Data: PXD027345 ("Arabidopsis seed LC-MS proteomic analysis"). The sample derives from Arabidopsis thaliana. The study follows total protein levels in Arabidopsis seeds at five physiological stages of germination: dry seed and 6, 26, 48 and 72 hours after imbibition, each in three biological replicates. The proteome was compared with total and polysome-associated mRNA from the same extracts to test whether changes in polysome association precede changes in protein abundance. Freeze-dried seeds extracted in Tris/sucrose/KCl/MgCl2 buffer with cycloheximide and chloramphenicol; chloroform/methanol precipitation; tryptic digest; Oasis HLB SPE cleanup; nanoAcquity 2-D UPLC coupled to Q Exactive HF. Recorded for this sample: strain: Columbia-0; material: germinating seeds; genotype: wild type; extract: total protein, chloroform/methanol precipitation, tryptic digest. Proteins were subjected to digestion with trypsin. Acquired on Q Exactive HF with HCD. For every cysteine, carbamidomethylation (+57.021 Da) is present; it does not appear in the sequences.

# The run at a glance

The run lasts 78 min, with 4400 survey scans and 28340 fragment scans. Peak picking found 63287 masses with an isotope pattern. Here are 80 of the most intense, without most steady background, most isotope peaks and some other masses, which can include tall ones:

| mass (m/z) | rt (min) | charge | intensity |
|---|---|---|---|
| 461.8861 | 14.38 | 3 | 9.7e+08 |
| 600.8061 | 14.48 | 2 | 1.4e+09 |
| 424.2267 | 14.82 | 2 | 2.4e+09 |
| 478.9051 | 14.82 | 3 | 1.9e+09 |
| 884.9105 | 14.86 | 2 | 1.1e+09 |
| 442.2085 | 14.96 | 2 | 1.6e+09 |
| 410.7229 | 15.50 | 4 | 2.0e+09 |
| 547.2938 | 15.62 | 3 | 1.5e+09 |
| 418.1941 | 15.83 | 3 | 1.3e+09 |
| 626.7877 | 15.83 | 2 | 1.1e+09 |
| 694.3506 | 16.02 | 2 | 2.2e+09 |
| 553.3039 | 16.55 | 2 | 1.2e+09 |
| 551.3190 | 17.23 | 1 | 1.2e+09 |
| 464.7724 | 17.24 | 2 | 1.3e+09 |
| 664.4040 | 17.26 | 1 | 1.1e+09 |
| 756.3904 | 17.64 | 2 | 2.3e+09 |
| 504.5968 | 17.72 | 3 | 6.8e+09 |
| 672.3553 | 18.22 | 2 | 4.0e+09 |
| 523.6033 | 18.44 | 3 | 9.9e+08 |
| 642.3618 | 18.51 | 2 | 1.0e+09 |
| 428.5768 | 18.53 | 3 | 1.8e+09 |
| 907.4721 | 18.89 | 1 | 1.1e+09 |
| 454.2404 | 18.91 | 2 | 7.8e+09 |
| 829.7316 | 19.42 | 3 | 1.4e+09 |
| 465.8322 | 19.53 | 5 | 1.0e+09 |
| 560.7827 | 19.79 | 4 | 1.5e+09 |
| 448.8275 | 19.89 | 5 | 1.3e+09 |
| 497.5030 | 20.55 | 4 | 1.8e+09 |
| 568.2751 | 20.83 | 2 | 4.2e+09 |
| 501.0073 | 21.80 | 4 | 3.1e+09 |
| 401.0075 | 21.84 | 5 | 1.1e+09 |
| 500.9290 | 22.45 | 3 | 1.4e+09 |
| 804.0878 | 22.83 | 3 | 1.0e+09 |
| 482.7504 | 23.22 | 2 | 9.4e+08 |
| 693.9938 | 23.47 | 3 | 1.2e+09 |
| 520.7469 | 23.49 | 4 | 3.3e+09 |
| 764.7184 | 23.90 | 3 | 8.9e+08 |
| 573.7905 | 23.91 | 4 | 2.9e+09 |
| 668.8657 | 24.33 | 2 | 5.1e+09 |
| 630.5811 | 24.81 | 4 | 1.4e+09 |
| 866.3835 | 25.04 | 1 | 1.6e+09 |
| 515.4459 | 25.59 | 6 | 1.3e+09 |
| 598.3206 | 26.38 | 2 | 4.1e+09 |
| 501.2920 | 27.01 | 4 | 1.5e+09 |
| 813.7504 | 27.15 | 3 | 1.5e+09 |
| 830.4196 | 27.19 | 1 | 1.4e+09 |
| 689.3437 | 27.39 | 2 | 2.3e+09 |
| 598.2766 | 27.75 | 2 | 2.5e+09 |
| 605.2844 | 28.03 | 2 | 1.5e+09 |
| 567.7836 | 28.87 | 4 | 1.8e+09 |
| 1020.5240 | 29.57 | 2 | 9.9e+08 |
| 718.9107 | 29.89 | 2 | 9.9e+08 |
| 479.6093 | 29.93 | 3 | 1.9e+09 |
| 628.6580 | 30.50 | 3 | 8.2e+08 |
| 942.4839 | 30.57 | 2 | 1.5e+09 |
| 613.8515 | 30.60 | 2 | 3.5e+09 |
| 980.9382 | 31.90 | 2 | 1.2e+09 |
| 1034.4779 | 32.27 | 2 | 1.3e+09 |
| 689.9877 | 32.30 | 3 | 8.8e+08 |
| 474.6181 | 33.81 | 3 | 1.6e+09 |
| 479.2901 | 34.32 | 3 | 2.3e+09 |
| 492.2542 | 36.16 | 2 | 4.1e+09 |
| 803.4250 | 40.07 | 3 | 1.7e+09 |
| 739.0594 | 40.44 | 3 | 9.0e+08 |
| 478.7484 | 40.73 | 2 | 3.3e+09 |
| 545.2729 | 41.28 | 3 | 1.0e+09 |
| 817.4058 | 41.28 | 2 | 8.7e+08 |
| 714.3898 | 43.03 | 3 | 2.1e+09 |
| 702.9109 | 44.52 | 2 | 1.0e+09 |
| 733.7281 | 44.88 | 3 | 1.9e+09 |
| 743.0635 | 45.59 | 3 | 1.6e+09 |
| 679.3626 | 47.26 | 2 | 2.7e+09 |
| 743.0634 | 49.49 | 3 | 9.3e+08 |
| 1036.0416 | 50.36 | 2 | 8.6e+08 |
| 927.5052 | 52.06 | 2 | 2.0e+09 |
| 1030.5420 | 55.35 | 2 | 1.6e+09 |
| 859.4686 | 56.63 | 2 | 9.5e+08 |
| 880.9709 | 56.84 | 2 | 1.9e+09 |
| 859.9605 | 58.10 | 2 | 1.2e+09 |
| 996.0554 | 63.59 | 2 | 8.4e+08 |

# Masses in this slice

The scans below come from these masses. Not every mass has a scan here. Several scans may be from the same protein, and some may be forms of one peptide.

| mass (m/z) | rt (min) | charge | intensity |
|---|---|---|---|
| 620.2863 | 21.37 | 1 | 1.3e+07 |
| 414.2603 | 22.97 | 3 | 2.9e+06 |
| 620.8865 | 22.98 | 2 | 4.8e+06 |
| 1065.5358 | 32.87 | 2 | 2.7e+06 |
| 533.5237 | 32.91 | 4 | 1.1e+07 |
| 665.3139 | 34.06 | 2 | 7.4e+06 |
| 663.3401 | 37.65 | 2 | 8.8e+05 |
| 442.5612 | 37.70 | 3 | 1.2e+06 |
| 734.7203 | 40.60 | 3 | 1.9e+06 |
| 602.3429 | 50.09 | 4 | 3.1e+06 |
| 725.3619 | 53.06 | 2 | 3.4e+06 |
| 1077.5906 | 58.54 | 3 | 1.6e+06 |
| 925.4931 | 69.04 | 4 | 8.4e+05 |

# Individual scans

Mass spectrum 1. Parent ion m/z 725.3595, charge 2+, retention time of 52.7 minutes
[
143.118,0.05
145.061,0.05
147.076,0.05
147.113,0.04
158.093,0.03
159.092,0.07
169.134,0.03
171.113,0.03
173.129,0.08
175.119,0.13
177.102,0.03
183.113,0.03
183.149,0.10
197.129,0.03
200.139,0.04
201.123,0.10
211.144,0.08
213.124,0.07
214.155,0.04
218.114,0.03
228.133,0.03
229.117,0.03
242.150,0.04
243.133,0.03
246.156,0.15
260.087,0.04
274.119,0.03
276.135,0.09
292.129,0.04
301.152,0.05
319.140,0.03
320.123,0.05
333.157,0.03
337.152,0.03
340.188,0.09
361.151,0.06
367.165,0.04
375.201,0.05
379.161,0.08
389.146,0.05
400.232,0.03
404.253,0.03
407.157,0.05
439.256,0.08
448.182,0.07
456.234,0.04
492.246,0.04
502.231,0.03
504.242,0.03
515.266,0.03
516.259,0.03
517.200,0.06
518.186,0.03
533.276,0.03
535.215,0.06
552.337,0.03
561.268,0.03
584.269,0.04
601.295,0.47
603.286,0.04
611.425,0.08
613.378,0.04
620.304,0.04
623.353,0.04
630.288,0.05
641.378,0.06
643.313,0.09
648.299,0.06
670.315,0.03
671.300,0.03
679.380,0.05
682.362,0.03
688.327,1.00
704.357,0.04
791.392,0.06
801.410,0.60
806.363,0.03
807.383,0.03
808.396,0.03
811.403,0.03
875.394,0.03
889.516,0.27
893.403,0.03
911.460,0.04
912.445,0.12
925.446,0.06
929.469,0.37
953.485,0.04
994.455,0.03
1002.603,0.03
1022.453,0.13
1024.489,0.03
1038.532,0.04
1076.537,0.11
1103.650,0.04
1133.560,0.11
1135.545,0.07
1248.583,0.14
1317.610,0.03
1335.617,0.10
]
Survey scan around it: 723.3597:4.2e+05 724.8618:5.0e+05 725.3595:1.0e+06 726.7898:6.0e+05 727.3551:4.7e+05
Rank 1: LCSSSLKTSFYR at M+1, good, 90%
Source protein: hypothetical protein (AT9943_LOCUS15429, A0A7G2F216)
Ion assignments:
158.093: y1-NH3
175.119: y1
274.119: b2
333.157: a3
361.151: b3
448.182: b4
517.200: b5-H2O
535.215: b5
620.304: a6
630.288: b6-H2O
648.299: b6
801.410: y6
1317.610: y11-H2O
1335.617: y11

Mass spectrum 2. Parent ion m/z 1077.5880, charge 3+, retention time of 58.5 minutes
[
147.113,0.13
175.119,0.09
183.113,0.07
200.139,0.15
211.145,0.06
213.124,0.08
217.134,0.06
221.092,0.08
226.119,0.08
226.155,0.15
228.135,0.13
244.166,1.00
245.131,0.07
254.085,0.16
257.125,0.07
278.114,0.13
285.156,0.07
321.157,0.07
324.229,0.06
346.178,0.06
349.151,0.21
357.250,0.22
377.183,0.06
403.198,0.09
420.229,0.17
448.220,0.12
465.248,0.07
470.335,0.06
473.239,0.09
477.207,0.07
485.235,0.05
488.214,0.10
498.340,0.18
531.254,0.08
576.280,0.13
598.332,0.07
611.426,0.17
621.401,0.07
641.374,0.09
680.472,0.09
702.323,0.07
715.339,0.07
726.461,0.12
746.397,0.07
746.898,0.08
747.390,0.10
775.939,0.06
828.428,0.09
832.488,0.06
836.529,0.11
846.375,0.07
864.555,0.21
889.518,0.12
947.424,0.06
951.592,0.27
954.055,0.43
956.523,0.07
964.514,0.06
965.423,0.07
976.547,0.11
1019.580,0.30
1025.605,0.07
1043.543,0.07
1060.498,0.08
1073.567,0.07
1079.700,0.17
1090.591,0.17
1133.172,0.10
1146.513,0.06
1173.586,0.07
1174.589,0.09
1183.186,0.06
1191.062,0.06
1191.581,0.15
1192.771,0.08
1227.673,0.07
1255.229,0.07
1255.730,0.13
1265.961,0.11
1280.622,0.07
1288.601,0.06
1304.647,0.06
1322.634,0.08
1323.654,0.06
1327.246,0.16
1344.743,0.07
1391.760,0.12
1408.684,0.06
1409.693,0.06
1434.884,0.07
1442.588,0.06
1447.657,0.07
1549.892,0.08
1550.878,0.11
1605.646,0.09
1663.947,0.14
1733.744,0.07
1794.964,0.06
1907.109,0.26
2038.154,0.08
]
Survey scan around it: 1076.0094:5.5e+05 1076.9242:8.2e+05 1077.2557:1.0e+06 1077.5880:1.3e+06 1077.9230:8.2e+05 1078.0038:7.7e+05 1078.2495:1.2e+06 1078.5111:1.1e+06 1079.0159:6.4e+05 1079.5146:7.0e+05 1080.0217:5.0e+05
Rank 1: VGYGAQGSGSTLIMPFLDNQLKSPSPLLLPK at M+2, firm, 99%
Source protein: Proteasome subunit beta type-1 (PBF1, P42742)
Ion assignments:
147.113: y1
211.145: int. PL
221.092: int. GY
226.155: y2-H2O
244.166: y2
245.131: int. IM
257.125: int. GAQ
278.114: int. GYG
324.229: int. PLL
349.151: int. GYGA
357.250: y3
377.183: b4
448.220: b5
470.335: y4
473.239: int. PFLD
576.280: b6
621.401: int. PSPLLL
680.472: y6
702.323: b8-H2O
715.339: int. PFLDNQ
846.375: b10-H2O
864.555: y8
947.424: b11-H2O
951.592: y9
954.055: y17++
1019.580: y18++
1060.498: b12-H2O
1173.586: b13-H2O
1174.589: b13-NH3
1183.186: y21++
1192.771: y11
1304.647: b14-H2O
1322.634: b14
1323.654: b26++
1327.246: y25++
1434.884: y13
1549.892: y14
1907.109: y17
2038.154: y18

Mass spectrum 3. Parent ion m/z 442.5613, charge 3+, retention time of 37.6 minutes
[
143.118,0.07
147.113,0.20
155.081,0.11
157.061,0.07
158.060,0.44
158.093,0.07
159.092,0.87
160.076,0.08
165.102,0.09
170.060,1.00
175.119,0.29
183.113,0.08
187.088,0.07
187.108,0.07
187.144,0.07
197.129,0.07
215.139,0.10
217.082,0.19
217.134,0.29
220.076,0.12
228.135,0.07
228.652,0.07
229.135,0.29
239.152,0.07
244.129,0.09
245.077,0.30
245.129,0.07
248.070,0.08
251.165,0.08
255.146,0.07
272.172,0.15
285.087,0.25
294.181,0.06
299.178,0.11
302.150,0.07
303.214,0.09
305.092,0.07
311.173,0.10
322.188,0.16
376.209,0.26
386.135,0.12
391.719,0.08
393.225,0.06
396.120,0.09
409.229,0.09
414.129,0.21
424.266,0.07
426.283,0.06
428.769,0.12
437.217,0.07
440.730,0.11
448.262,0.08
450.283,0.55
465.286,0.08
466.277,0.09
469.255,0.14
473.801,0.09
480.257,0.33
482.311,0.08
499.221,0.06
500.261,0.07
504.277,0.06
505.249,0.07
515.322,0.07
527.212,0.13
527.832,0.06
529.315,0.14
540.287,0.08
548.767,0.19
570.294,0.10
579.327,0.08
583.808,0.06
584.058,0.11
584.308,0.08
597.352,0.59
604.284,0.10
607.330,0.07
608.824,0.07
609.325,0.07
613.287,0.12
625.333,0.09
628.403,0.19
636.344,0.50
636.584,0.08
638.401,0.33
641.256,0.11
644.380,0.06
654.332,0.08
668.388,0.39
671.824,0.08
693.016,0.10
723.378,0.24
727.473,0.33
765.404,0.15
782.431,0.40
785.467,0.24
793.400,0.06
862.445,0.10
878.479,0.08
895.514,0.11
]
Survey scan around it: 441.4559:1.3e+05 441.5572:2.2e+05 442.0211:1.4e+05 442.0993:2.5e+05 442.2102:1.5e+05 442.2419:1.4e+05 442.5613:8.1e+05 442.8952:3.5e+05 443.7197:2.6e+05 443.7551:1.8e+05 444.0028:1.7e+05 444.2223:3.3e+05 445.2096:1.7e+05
Rank 1: WDELNAFFRK, firm, 99%
Source protein: Heparanase-like protein 3 (At5g34940, Q9FZP1)
Ion assignments:
147.113: y1
159.092: imm(W)
217.134: y3-NH3++
299.178: y4++
303.214: y2
391.719: y6++
448.262: y7++
450.283: y3
570.294: y9++
597.352: y4
641.256: b5-NH3
668.388: y5
765.404: y6-NH3
782.431: y6
895.514: y7

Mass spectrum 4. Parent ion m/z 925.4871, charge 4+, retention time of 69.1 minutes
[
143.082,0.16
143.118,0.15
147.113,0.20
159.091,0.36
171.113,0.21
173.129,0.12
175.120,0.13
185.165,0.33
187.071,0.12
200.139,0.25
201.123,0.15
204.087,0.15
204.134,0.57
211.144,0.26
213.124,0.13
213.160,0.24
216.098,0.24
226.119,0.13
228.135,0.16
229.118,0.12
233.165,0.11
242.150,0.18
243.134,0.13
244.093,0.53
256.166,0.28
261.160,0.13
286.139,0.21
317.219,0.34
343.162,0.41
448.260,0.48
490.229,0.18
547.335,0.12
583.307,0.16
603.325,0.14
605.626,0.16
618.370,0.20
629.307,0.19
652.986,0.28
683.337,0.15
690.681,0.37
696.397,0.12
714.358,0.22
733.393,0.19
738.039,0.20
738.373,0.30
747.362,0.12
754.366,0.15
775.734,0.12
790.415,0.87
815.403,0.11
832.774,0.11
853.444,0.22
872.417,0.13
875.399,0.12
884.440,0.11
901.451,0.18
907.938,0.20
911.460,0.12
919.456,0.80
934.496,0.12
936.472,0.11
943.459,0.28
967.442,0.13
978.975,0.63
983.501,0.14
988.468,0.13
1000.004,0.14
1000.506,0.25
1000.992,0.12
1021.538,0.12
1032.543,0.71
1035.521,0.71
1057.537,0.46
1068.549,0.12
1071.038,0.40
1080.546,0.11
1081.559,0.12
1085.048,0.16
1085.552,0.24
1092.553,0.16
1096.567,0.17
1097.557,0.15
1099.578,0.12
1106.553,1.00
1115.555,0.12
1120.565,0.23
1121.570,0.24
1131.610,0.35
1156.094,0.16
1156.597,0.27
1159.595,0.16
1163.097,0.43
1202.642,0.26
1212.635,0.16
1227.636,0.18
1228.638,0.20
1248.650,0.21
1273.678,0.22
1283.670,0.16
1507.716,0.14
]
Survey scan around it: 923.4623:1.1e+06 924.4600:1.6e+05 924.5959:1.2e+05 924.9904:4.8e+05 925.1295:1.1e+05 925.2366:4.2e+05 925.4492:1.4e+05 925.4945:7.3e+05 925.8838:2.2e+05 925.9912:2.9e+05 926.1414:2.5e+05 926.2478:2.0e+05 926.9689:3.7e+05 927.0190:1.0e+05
Rank 1: AALPTEIPMVHHVWN[+0.9840]SSQAAALVAAVLEGDAVMLGK at M+1, fair, 80% / AALPTEIPMVHHVWNSSQ[+0.9840]AAALVAAVLEGDAVMLGK at M+1, speculative, 5%
Source protein: Homoserine kinase (HSK, Q8L7R2)
Ion assignments for the leading candidate:
143.082: b2
147.113: y1
159.091: imm(W)
204.134: y2
242.150: int. VAA
244.093: int. GDA
256.166: b3
286.139: int. DAV
317.219: y3
343.162: int. GDAV
448.260: y4
547.335: y5
583.307: b6
618.370: y6
696.397: b7
733.393: y7
738.373: b21+++
790.415: y8
832.774: b24+++
884.440: b16-NH3++
901.451: y9-H2O
919.456: y9
936.472: b17++
1000.506: b18++
1032.543: y10
1131.610: y11
1202.642: y12
1248.650: b24++
1273.678: y13

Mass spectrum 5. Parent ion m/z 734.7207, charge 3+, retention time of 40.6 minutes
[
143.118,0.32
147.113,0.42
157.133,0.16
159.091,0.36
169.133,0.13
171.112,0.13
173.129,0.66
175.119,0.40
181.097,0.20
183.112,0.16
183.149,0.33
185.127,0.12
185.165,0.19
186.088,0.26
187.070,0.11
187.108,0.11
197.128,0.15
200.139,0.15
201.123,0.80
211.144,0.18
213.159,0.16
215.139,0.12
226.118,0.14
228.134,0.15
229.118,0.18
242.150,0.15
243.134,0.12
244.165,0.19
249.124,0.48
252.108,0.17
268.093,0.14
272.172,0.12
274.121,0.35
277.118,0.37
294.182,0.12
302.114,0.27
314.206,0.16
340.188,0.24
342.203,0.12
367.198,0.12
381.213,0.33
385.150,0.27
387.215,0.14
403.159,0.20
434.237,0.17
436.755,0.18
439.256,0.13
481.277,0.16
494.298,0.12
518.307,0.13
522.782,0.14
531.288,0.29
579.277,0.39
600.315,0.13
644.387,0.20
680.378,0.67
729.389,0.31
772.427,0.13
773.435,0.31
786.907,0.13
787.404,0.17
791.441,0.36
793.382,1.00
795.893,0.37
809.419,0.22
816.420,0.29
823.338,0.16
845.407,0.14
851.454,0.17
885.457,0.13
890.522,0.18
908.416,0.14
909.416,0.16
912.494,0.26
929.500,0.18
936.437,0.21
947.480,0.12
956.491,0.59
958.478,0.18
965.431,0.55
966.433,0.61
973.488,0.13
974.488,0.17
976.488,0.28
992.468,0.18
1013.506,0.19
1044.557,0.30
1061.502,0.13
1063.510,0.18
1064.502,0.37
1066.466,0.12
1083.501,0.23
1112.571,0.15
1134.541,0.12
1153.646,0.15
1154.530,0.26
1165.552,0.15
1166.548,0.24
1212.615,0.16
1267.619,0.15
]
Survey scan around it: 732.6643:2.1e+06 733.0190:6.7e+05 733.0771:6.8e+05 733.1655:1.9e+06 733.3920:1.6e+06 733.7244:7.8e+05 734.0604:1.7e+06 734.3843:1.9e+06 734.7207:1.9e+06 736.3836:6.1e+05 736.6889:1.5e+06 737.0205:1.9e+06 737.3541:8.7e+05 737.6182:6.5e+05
Rank 1: GAVIKGWDEGVIGM[+15.9949]QIGEVAR at M+1, good, 85%
Source protein: Peptidyl-prolyl cis-trans isomerase FKBP12 (FKBP12, Q8LGG0)
Ion assignments:
159.091: imm(W)
175.119: y1
200.139: a3
228.134: b3
531.288: y5
772.427: y7
773.435: y7 iso1
912.494: y9-CH4SO
956.491: b9
958.478: y9-H2O
976.488: y9
1013.506: b10
1112.571: b11

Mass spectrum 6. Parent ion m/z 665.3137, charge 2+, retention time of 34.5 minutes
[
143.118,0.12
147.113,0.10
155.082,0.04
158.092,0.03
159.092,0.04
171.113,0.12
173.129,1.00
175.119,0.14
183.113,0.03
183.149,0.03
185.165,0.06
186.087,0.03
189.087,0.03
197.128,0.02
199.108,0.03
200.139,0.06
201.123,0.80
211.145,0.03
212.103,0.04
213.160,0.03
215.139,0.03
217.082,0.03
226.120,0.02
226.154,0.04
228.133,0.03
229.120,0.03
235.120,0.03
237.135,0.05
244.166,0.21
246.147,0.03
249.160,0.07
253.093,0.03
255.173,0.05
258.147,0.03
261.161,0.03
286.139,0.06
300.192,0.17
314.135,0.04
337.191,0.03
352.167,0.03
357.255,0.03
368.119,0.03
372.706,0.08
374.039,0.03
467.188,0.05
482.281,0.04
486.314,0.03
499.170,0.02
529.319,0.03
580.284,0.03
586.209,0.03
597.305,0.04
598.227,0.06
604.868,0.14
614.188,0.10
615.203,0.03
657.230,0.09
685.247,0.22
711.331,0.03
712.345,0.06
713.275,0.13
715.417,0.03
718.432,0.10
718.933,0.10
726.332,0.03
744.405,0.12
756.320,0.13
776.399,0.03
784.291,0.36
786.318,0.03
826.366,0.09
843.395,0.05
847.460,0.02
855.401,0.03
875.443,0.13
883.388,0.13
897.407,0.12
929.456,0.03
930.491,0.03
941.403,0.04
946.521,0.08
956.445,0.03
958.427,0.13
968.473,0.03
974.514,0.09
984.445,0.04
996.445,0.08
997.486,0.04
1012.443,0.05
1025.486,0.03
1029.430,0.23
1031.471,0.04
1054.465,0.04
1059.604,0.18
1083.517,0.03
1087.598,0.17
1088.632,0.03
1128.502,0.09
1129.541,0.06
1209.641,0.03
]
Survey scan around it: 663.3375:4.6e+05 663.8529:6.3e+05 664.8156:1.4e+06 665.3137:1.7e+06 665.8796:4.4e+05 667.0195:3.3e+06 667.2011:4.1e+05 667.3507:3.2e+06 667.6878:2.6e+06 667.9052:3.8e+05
Rank 1: none found

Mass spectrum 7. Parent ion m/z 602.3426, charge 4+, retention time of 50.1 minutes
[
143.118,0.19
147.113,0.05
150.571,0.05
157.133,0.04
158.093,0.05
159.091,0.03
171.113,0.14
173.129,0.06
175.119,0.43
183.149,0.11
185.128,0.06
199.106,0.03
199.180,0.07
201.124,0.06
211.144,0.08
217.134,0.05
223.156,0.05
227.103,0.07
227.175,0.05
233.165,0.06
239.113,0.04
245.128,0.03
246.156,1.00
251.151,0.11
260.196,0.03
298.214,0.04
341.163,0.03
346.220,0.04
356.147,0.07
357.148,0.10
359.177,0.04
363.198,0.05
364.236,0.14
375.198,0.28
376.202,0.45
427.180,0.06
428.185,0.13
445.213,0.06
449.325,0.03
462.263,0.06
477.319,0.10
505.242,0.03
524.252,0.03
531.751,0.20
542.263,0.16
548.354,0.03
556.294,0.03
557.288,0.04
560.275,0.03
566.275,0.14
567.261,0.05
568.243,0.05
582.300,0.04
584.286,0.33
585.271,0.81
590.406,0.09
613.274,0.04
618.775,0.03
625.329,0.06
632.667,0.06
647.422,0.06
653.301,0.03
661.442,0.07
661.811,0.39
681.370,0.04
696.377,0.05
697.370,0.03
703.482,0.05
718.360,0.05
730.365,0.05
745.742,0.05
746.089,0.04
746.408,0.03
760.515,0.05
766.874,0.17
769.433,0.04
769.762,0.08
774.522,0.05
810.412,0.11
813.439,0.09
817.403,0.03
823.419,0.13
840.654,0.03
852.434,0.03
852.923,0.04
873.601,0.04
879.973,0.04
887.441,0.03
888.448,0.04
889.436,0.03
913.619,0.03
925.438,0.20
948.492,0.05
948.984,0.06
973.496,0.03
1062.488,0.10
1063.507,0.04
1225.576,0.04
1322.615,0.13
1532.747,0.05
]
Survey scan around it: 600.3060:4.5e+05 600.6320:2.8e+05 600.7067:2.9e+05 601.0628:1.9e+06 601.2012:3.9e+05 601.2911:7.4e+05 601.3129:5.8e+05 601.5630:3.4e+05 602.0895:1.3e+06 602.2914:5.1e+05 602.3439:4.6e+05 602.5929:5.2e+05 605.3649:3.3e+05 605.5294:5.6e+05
Rank 1: VALLLHLLPLPYHDNAYVTSR at M+1, fair, 80%
Source protein: T4O12.23 (Q9LQR6), if the peptide is right
Ion assignments:
143.118: a2
158.093: y1-NH3
171.113: b2
175.119: y1
245.128: y2-NH3
298.214: int. ALL
363.198: y3
364.236: int. LLH
462.263: y4
477.319: int. LLLH
531.751: y9++
613.274: y10++
625.329: y5
632.667: y16+++
647.422: b6
653.301: y11-NH3++
661.811: y11++
696.377: y6
718.360: y12++
745.742: y19+++
760.515: b7
766.874: y13++
769.433: y20+++
769.762: y20+++ iso1
810.412: y7
823.419: y14++
873.601: b8
879.973: y15++
925.438: y8
948.492: y16++
1062.488: y9
1225.576: y10
1322.615: y11
1532.747: y13

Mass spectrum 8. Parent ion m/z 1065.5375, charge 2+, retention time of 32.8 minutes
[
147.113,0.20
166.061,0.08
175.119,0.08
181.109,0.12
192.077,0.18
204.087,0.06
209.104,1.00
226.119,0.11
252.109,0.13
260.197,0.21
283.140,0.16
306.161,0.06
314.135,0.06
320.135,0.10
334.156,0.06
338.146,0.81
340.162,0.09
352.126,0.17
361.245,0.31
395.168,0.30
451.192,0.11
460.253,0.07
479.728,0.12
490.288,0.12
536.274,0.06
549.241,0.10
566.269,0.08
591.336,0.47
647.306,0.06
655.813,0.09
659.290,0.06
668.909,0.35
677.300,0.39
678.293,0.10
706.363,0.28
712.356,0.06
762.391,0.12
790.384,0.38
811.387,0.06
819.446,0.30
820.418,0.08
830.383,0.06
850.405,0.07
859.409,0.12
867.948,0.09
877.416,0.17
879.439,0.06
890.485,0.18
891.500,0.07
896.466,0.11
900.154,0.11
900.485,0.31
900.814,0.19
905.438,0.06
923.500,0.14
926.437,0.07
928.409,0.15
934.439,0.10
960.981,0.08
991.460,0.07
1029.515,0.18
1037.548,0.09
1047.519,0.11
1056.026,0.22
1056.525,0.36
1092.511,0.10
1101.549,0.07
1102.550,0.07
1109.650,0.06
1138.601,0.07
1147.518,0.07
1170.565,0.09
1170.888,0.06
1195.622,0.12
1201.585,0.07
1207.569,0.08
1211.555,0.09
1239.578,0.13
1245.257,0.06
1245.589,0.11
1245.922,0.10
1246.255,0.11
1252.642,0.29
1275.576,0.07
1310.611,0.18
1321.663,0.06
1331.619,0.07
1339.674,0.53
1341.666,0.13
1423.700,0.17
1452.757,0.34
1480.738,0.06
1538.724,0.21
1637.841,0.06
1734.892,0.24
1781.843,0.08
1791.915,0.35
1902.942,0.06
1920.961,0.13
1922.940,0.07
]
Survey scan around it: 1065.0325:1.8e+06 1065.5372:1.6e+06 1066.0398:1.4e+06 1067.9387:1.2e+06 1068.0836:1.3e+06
Rank 1: AHEGPGQLSGGTFALDTETLK at M+1, good, 90%
Source protein: Thiohydroximate-O-sulfate sulfur/sulfate-lyase (nitrile-forming) NSP2 (NSP2, O49326)
Ion assignments:
147.113: y1
181.109: a2
209.104: b2
260.197: y2
283.140: int. PGQ
320.135: b3-H2O
338.146: b3
340.162: int. GPGQ
361.245: y3
395.168: b4
490.288: y4
549.241: b6
591.336: y5
655.813: b14++
659.290: b7-H2O
677.300: b7
706.363: y6
712.356: b15++
762.391: a8
790.384: b8
811.387: b17-H2O++
819.446: y7
859.409: b9-H2O
867.948: y17++
877.416: b9
890.485: y8
896.466: y18++
926.437: b19-H2O++
934.439: b10
960.981: y19++
991.460: b11
1029.515: y20++
1037.548: y9
1056.026: parent-H2O++
1056.525: parent-NH3++
1092.511: b12
1138.601: y10
1195.622: y11
1239.578: b13
1252.642: y12
1310.611: b14
1321.663: y13-H2O
1339.674: y13
1423.700: b15
1452.757: y14
1538.724: b16
1637.841: y16
1734.892: y17
1791.915: y18
1902.942: y19-H2O
1920.961: y19

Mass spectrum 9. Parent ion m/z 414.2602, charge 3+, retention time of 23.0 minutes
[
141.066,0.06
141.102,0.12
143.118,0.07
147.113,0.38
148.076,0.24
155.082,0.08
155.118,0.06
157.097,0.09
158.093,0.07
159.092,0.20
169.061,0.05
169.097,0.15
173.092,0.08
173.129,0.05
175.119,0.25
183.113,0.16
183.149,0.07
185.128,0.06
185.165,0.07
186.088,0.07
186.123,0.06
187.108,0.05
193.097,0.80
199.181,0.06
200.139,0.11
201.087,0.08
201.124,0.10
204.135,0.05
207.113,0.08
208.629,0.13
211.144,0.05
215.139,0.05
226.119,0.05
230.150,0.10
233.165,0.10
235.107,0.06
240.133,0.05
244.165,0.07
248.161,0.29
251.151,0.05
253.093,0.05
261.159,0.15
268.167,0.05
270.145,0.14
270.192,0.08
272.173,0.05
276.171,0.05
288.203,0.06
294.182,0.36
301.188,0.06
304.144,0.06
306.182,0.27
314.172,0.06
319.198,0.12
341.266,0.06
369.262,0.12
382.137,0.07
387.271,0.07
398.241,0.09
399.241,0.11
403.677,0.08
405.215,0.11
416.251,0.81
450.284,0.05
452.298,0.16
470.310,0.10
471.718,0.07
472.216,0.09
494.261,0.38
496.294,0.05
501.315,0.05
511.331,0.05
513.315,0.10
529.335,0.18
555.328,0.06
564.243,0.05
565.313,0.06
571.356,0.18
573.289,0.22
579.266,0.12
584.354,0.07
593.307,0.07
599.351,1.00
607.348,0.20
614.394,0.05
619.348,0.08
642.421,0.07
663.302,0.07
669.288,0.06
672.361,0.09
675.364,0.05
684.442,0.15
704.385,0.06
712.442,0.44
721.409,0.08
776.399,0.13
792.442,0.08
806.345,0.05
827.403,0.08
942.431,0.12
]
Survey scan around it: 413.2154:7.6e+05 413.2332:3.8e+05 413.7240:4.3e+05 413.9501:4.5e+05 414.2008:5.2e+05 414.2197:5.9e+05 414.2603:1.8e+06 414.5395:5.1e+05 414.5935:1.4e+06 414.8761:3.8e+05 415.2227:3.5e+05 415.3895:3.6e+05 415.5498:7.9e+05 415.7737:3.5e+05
Rank 1: RIVTEILPATK, firm, 99%
Source protein: Peptide methionine sulfoxide reductase A4, chloroplastic (MSR4, P54150)
Ion assignments:
147.113: y1
208.629: y4++
230.150: y2-H2O
248.161: y2
270.145: int. PAT
270.192: b2
301.188: y3-H2O
319.198: y3
341.266: a3
369.262: b3
398.241: y4-H2O
416.251: y4
452.298: b4-H2O
470.310: b4
529.335: y5
571.356: a5
599.351: b5
642.421: y6
684.442: a6
712.442: b6

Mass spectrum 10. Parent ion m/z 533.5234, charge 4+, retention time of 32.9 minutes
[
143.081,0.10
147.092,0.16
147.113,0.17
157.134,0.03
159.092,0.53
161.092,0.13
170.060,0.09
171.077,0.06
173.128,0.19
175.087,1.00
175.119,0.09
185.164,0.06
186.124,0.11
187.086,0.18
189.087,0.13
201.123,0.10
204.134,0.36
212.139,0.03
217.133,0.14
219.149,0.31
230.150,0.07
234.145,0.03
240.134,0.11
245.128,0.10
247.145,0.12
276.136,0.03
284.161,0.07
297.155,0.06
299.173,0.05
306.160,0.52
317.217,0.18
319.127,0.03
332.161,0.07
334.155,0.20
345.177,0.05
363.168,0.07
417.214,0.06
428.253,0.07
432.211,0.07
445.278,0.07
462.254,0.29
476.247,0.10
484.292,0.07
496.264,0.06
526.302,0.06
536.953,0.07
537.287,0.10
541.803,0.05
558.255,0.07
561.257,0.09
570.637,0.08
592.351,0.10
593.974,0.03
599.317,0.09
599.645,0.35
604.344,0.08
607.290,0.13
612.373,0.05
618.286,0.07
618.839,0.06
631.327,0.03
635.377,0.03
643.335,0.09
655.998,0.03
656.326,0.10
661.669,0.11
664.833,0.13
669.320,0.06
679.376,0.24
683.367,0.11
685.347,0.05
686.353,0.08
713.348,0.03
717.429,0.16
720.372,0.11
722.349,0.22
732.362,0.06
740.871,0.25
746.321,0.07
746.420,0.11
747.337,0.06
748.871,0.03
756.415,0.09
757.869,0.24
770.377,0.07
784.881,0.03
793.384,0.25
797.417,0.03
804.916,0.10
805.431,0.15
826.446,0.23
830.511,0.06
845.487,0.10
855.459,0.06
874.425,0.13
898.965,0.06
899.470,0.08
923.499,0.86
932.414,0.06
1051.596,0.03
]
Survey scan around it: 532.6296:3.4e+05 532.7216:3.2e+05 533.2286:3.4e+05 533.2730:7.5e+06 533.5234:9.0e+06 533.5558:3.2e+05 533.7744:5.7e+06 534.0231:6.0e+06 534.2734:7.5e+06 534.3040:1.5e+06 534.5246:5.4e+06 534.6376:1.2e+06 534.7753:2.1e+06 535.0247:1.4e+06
Rank 1: FWSTKDEGQKPFSFQIGK at M+1, firm, 99%
Source protein: Peptidyl-prolyl cis-trans isomerase FKBP12 (FKBP12, Q8LGG0)
Ion assignments:
147.113: y1
159.092: imm(W)
161.092: int. ST-CO
171.077: int. ST-H2O
186.124: y2-H2O
189.087: int. ST
204.134: y2
212.139: int. TK-H2O
217.133: int. PF-CO
230.150: int. TK
245.128: int. PF
276.136: int. FQ
299.173: int. QIG
306.160: a2
317.217: y3
332.161: int. PFS
334.155: b2
345.177: int. TKD
363.168: int. SFQ
428.253: y4-NH3
432.211: int. STKD
445.278: y4
462.254: y8++
476.247: int. SFQI
526.302: y9++
536.953: y14+++
537.287: y14+++ iso1
570.637: y15+++
592.351: y5
599.645: y16+++
607.290: int. PFSFQ
618.839: y11++
661.669: y17+++
679.376: y6
683.367: y12++
720.372: int. PFSFQI
732.362: y13-NH3++
740.871: y13++
747.337: b6-H2O
804.916: y14++
826.446: y7
855.459: y15++
898.965: y16++
899.470: y16++ iso1
923.499: y8
1051.596: y9

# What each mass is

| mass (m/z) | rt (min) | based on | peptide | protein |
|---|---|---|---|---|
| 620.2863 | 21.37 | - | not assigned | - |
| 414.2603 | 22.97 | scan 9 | RIVTEILPATK | MSR4 |
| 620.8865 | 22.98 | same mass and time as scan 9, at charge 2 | RIVTEILPATK | MSR4 |
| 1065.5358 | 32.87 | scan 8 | AHEGPGQLSGGTFALDTETLK at M+1 | NSP2 |
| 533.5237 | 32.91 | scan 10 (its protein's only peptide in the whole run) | FWSTKDEGQKPFSFQIGK at M+1 | FKBP12 (rests on one peptide) |
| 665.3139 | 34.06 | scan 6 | not assigned | - |
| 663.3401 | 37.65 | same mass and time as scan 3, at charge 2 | WDELNAFFRK | At5g34940 |
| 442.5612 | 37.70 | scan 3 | WDELNAFFRK | At5g34940 |
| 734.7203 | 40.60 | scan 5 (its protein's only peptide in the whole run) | GAVIKGWDEGVIGM[+15.9949]QIGEVAR at M+1 | FKBP12 (rests on one peptide) |
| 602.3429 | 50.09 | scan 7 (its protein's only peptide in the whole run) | VALLLHLLPLPYHDNAYVTSR at M+1 (uncertain) | T4O12.23 (Q9LQR6), if the peptide is right (rests on one peptide) |
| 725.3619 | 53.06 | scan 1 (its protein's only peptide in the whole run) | LCSSSLKTSFYR at M+1 | hypothetical protein (A0A7G2F216) (rests on one peptide) |
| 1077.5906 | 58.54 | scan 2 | VGYGAQGSGSTLIMPFLDNQLKSPSPLLLPK at M+2 | PBF1 |
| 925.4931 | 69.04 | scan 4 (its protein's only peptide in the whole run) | AALPTEIPMVHHVWN[+0.9840]SSQAAALVAAVLEGDAVMLGK at M+1 (uncertain) | HSK (rests on one peptide) |

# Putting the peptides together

- Scans 5 and 10: 2 peptides of Peptidyl-prolyl cis-trans isomerase FKBP12 (FKBP12, Q8LGG0). These scans cover residues 39-77 of its 112 residues.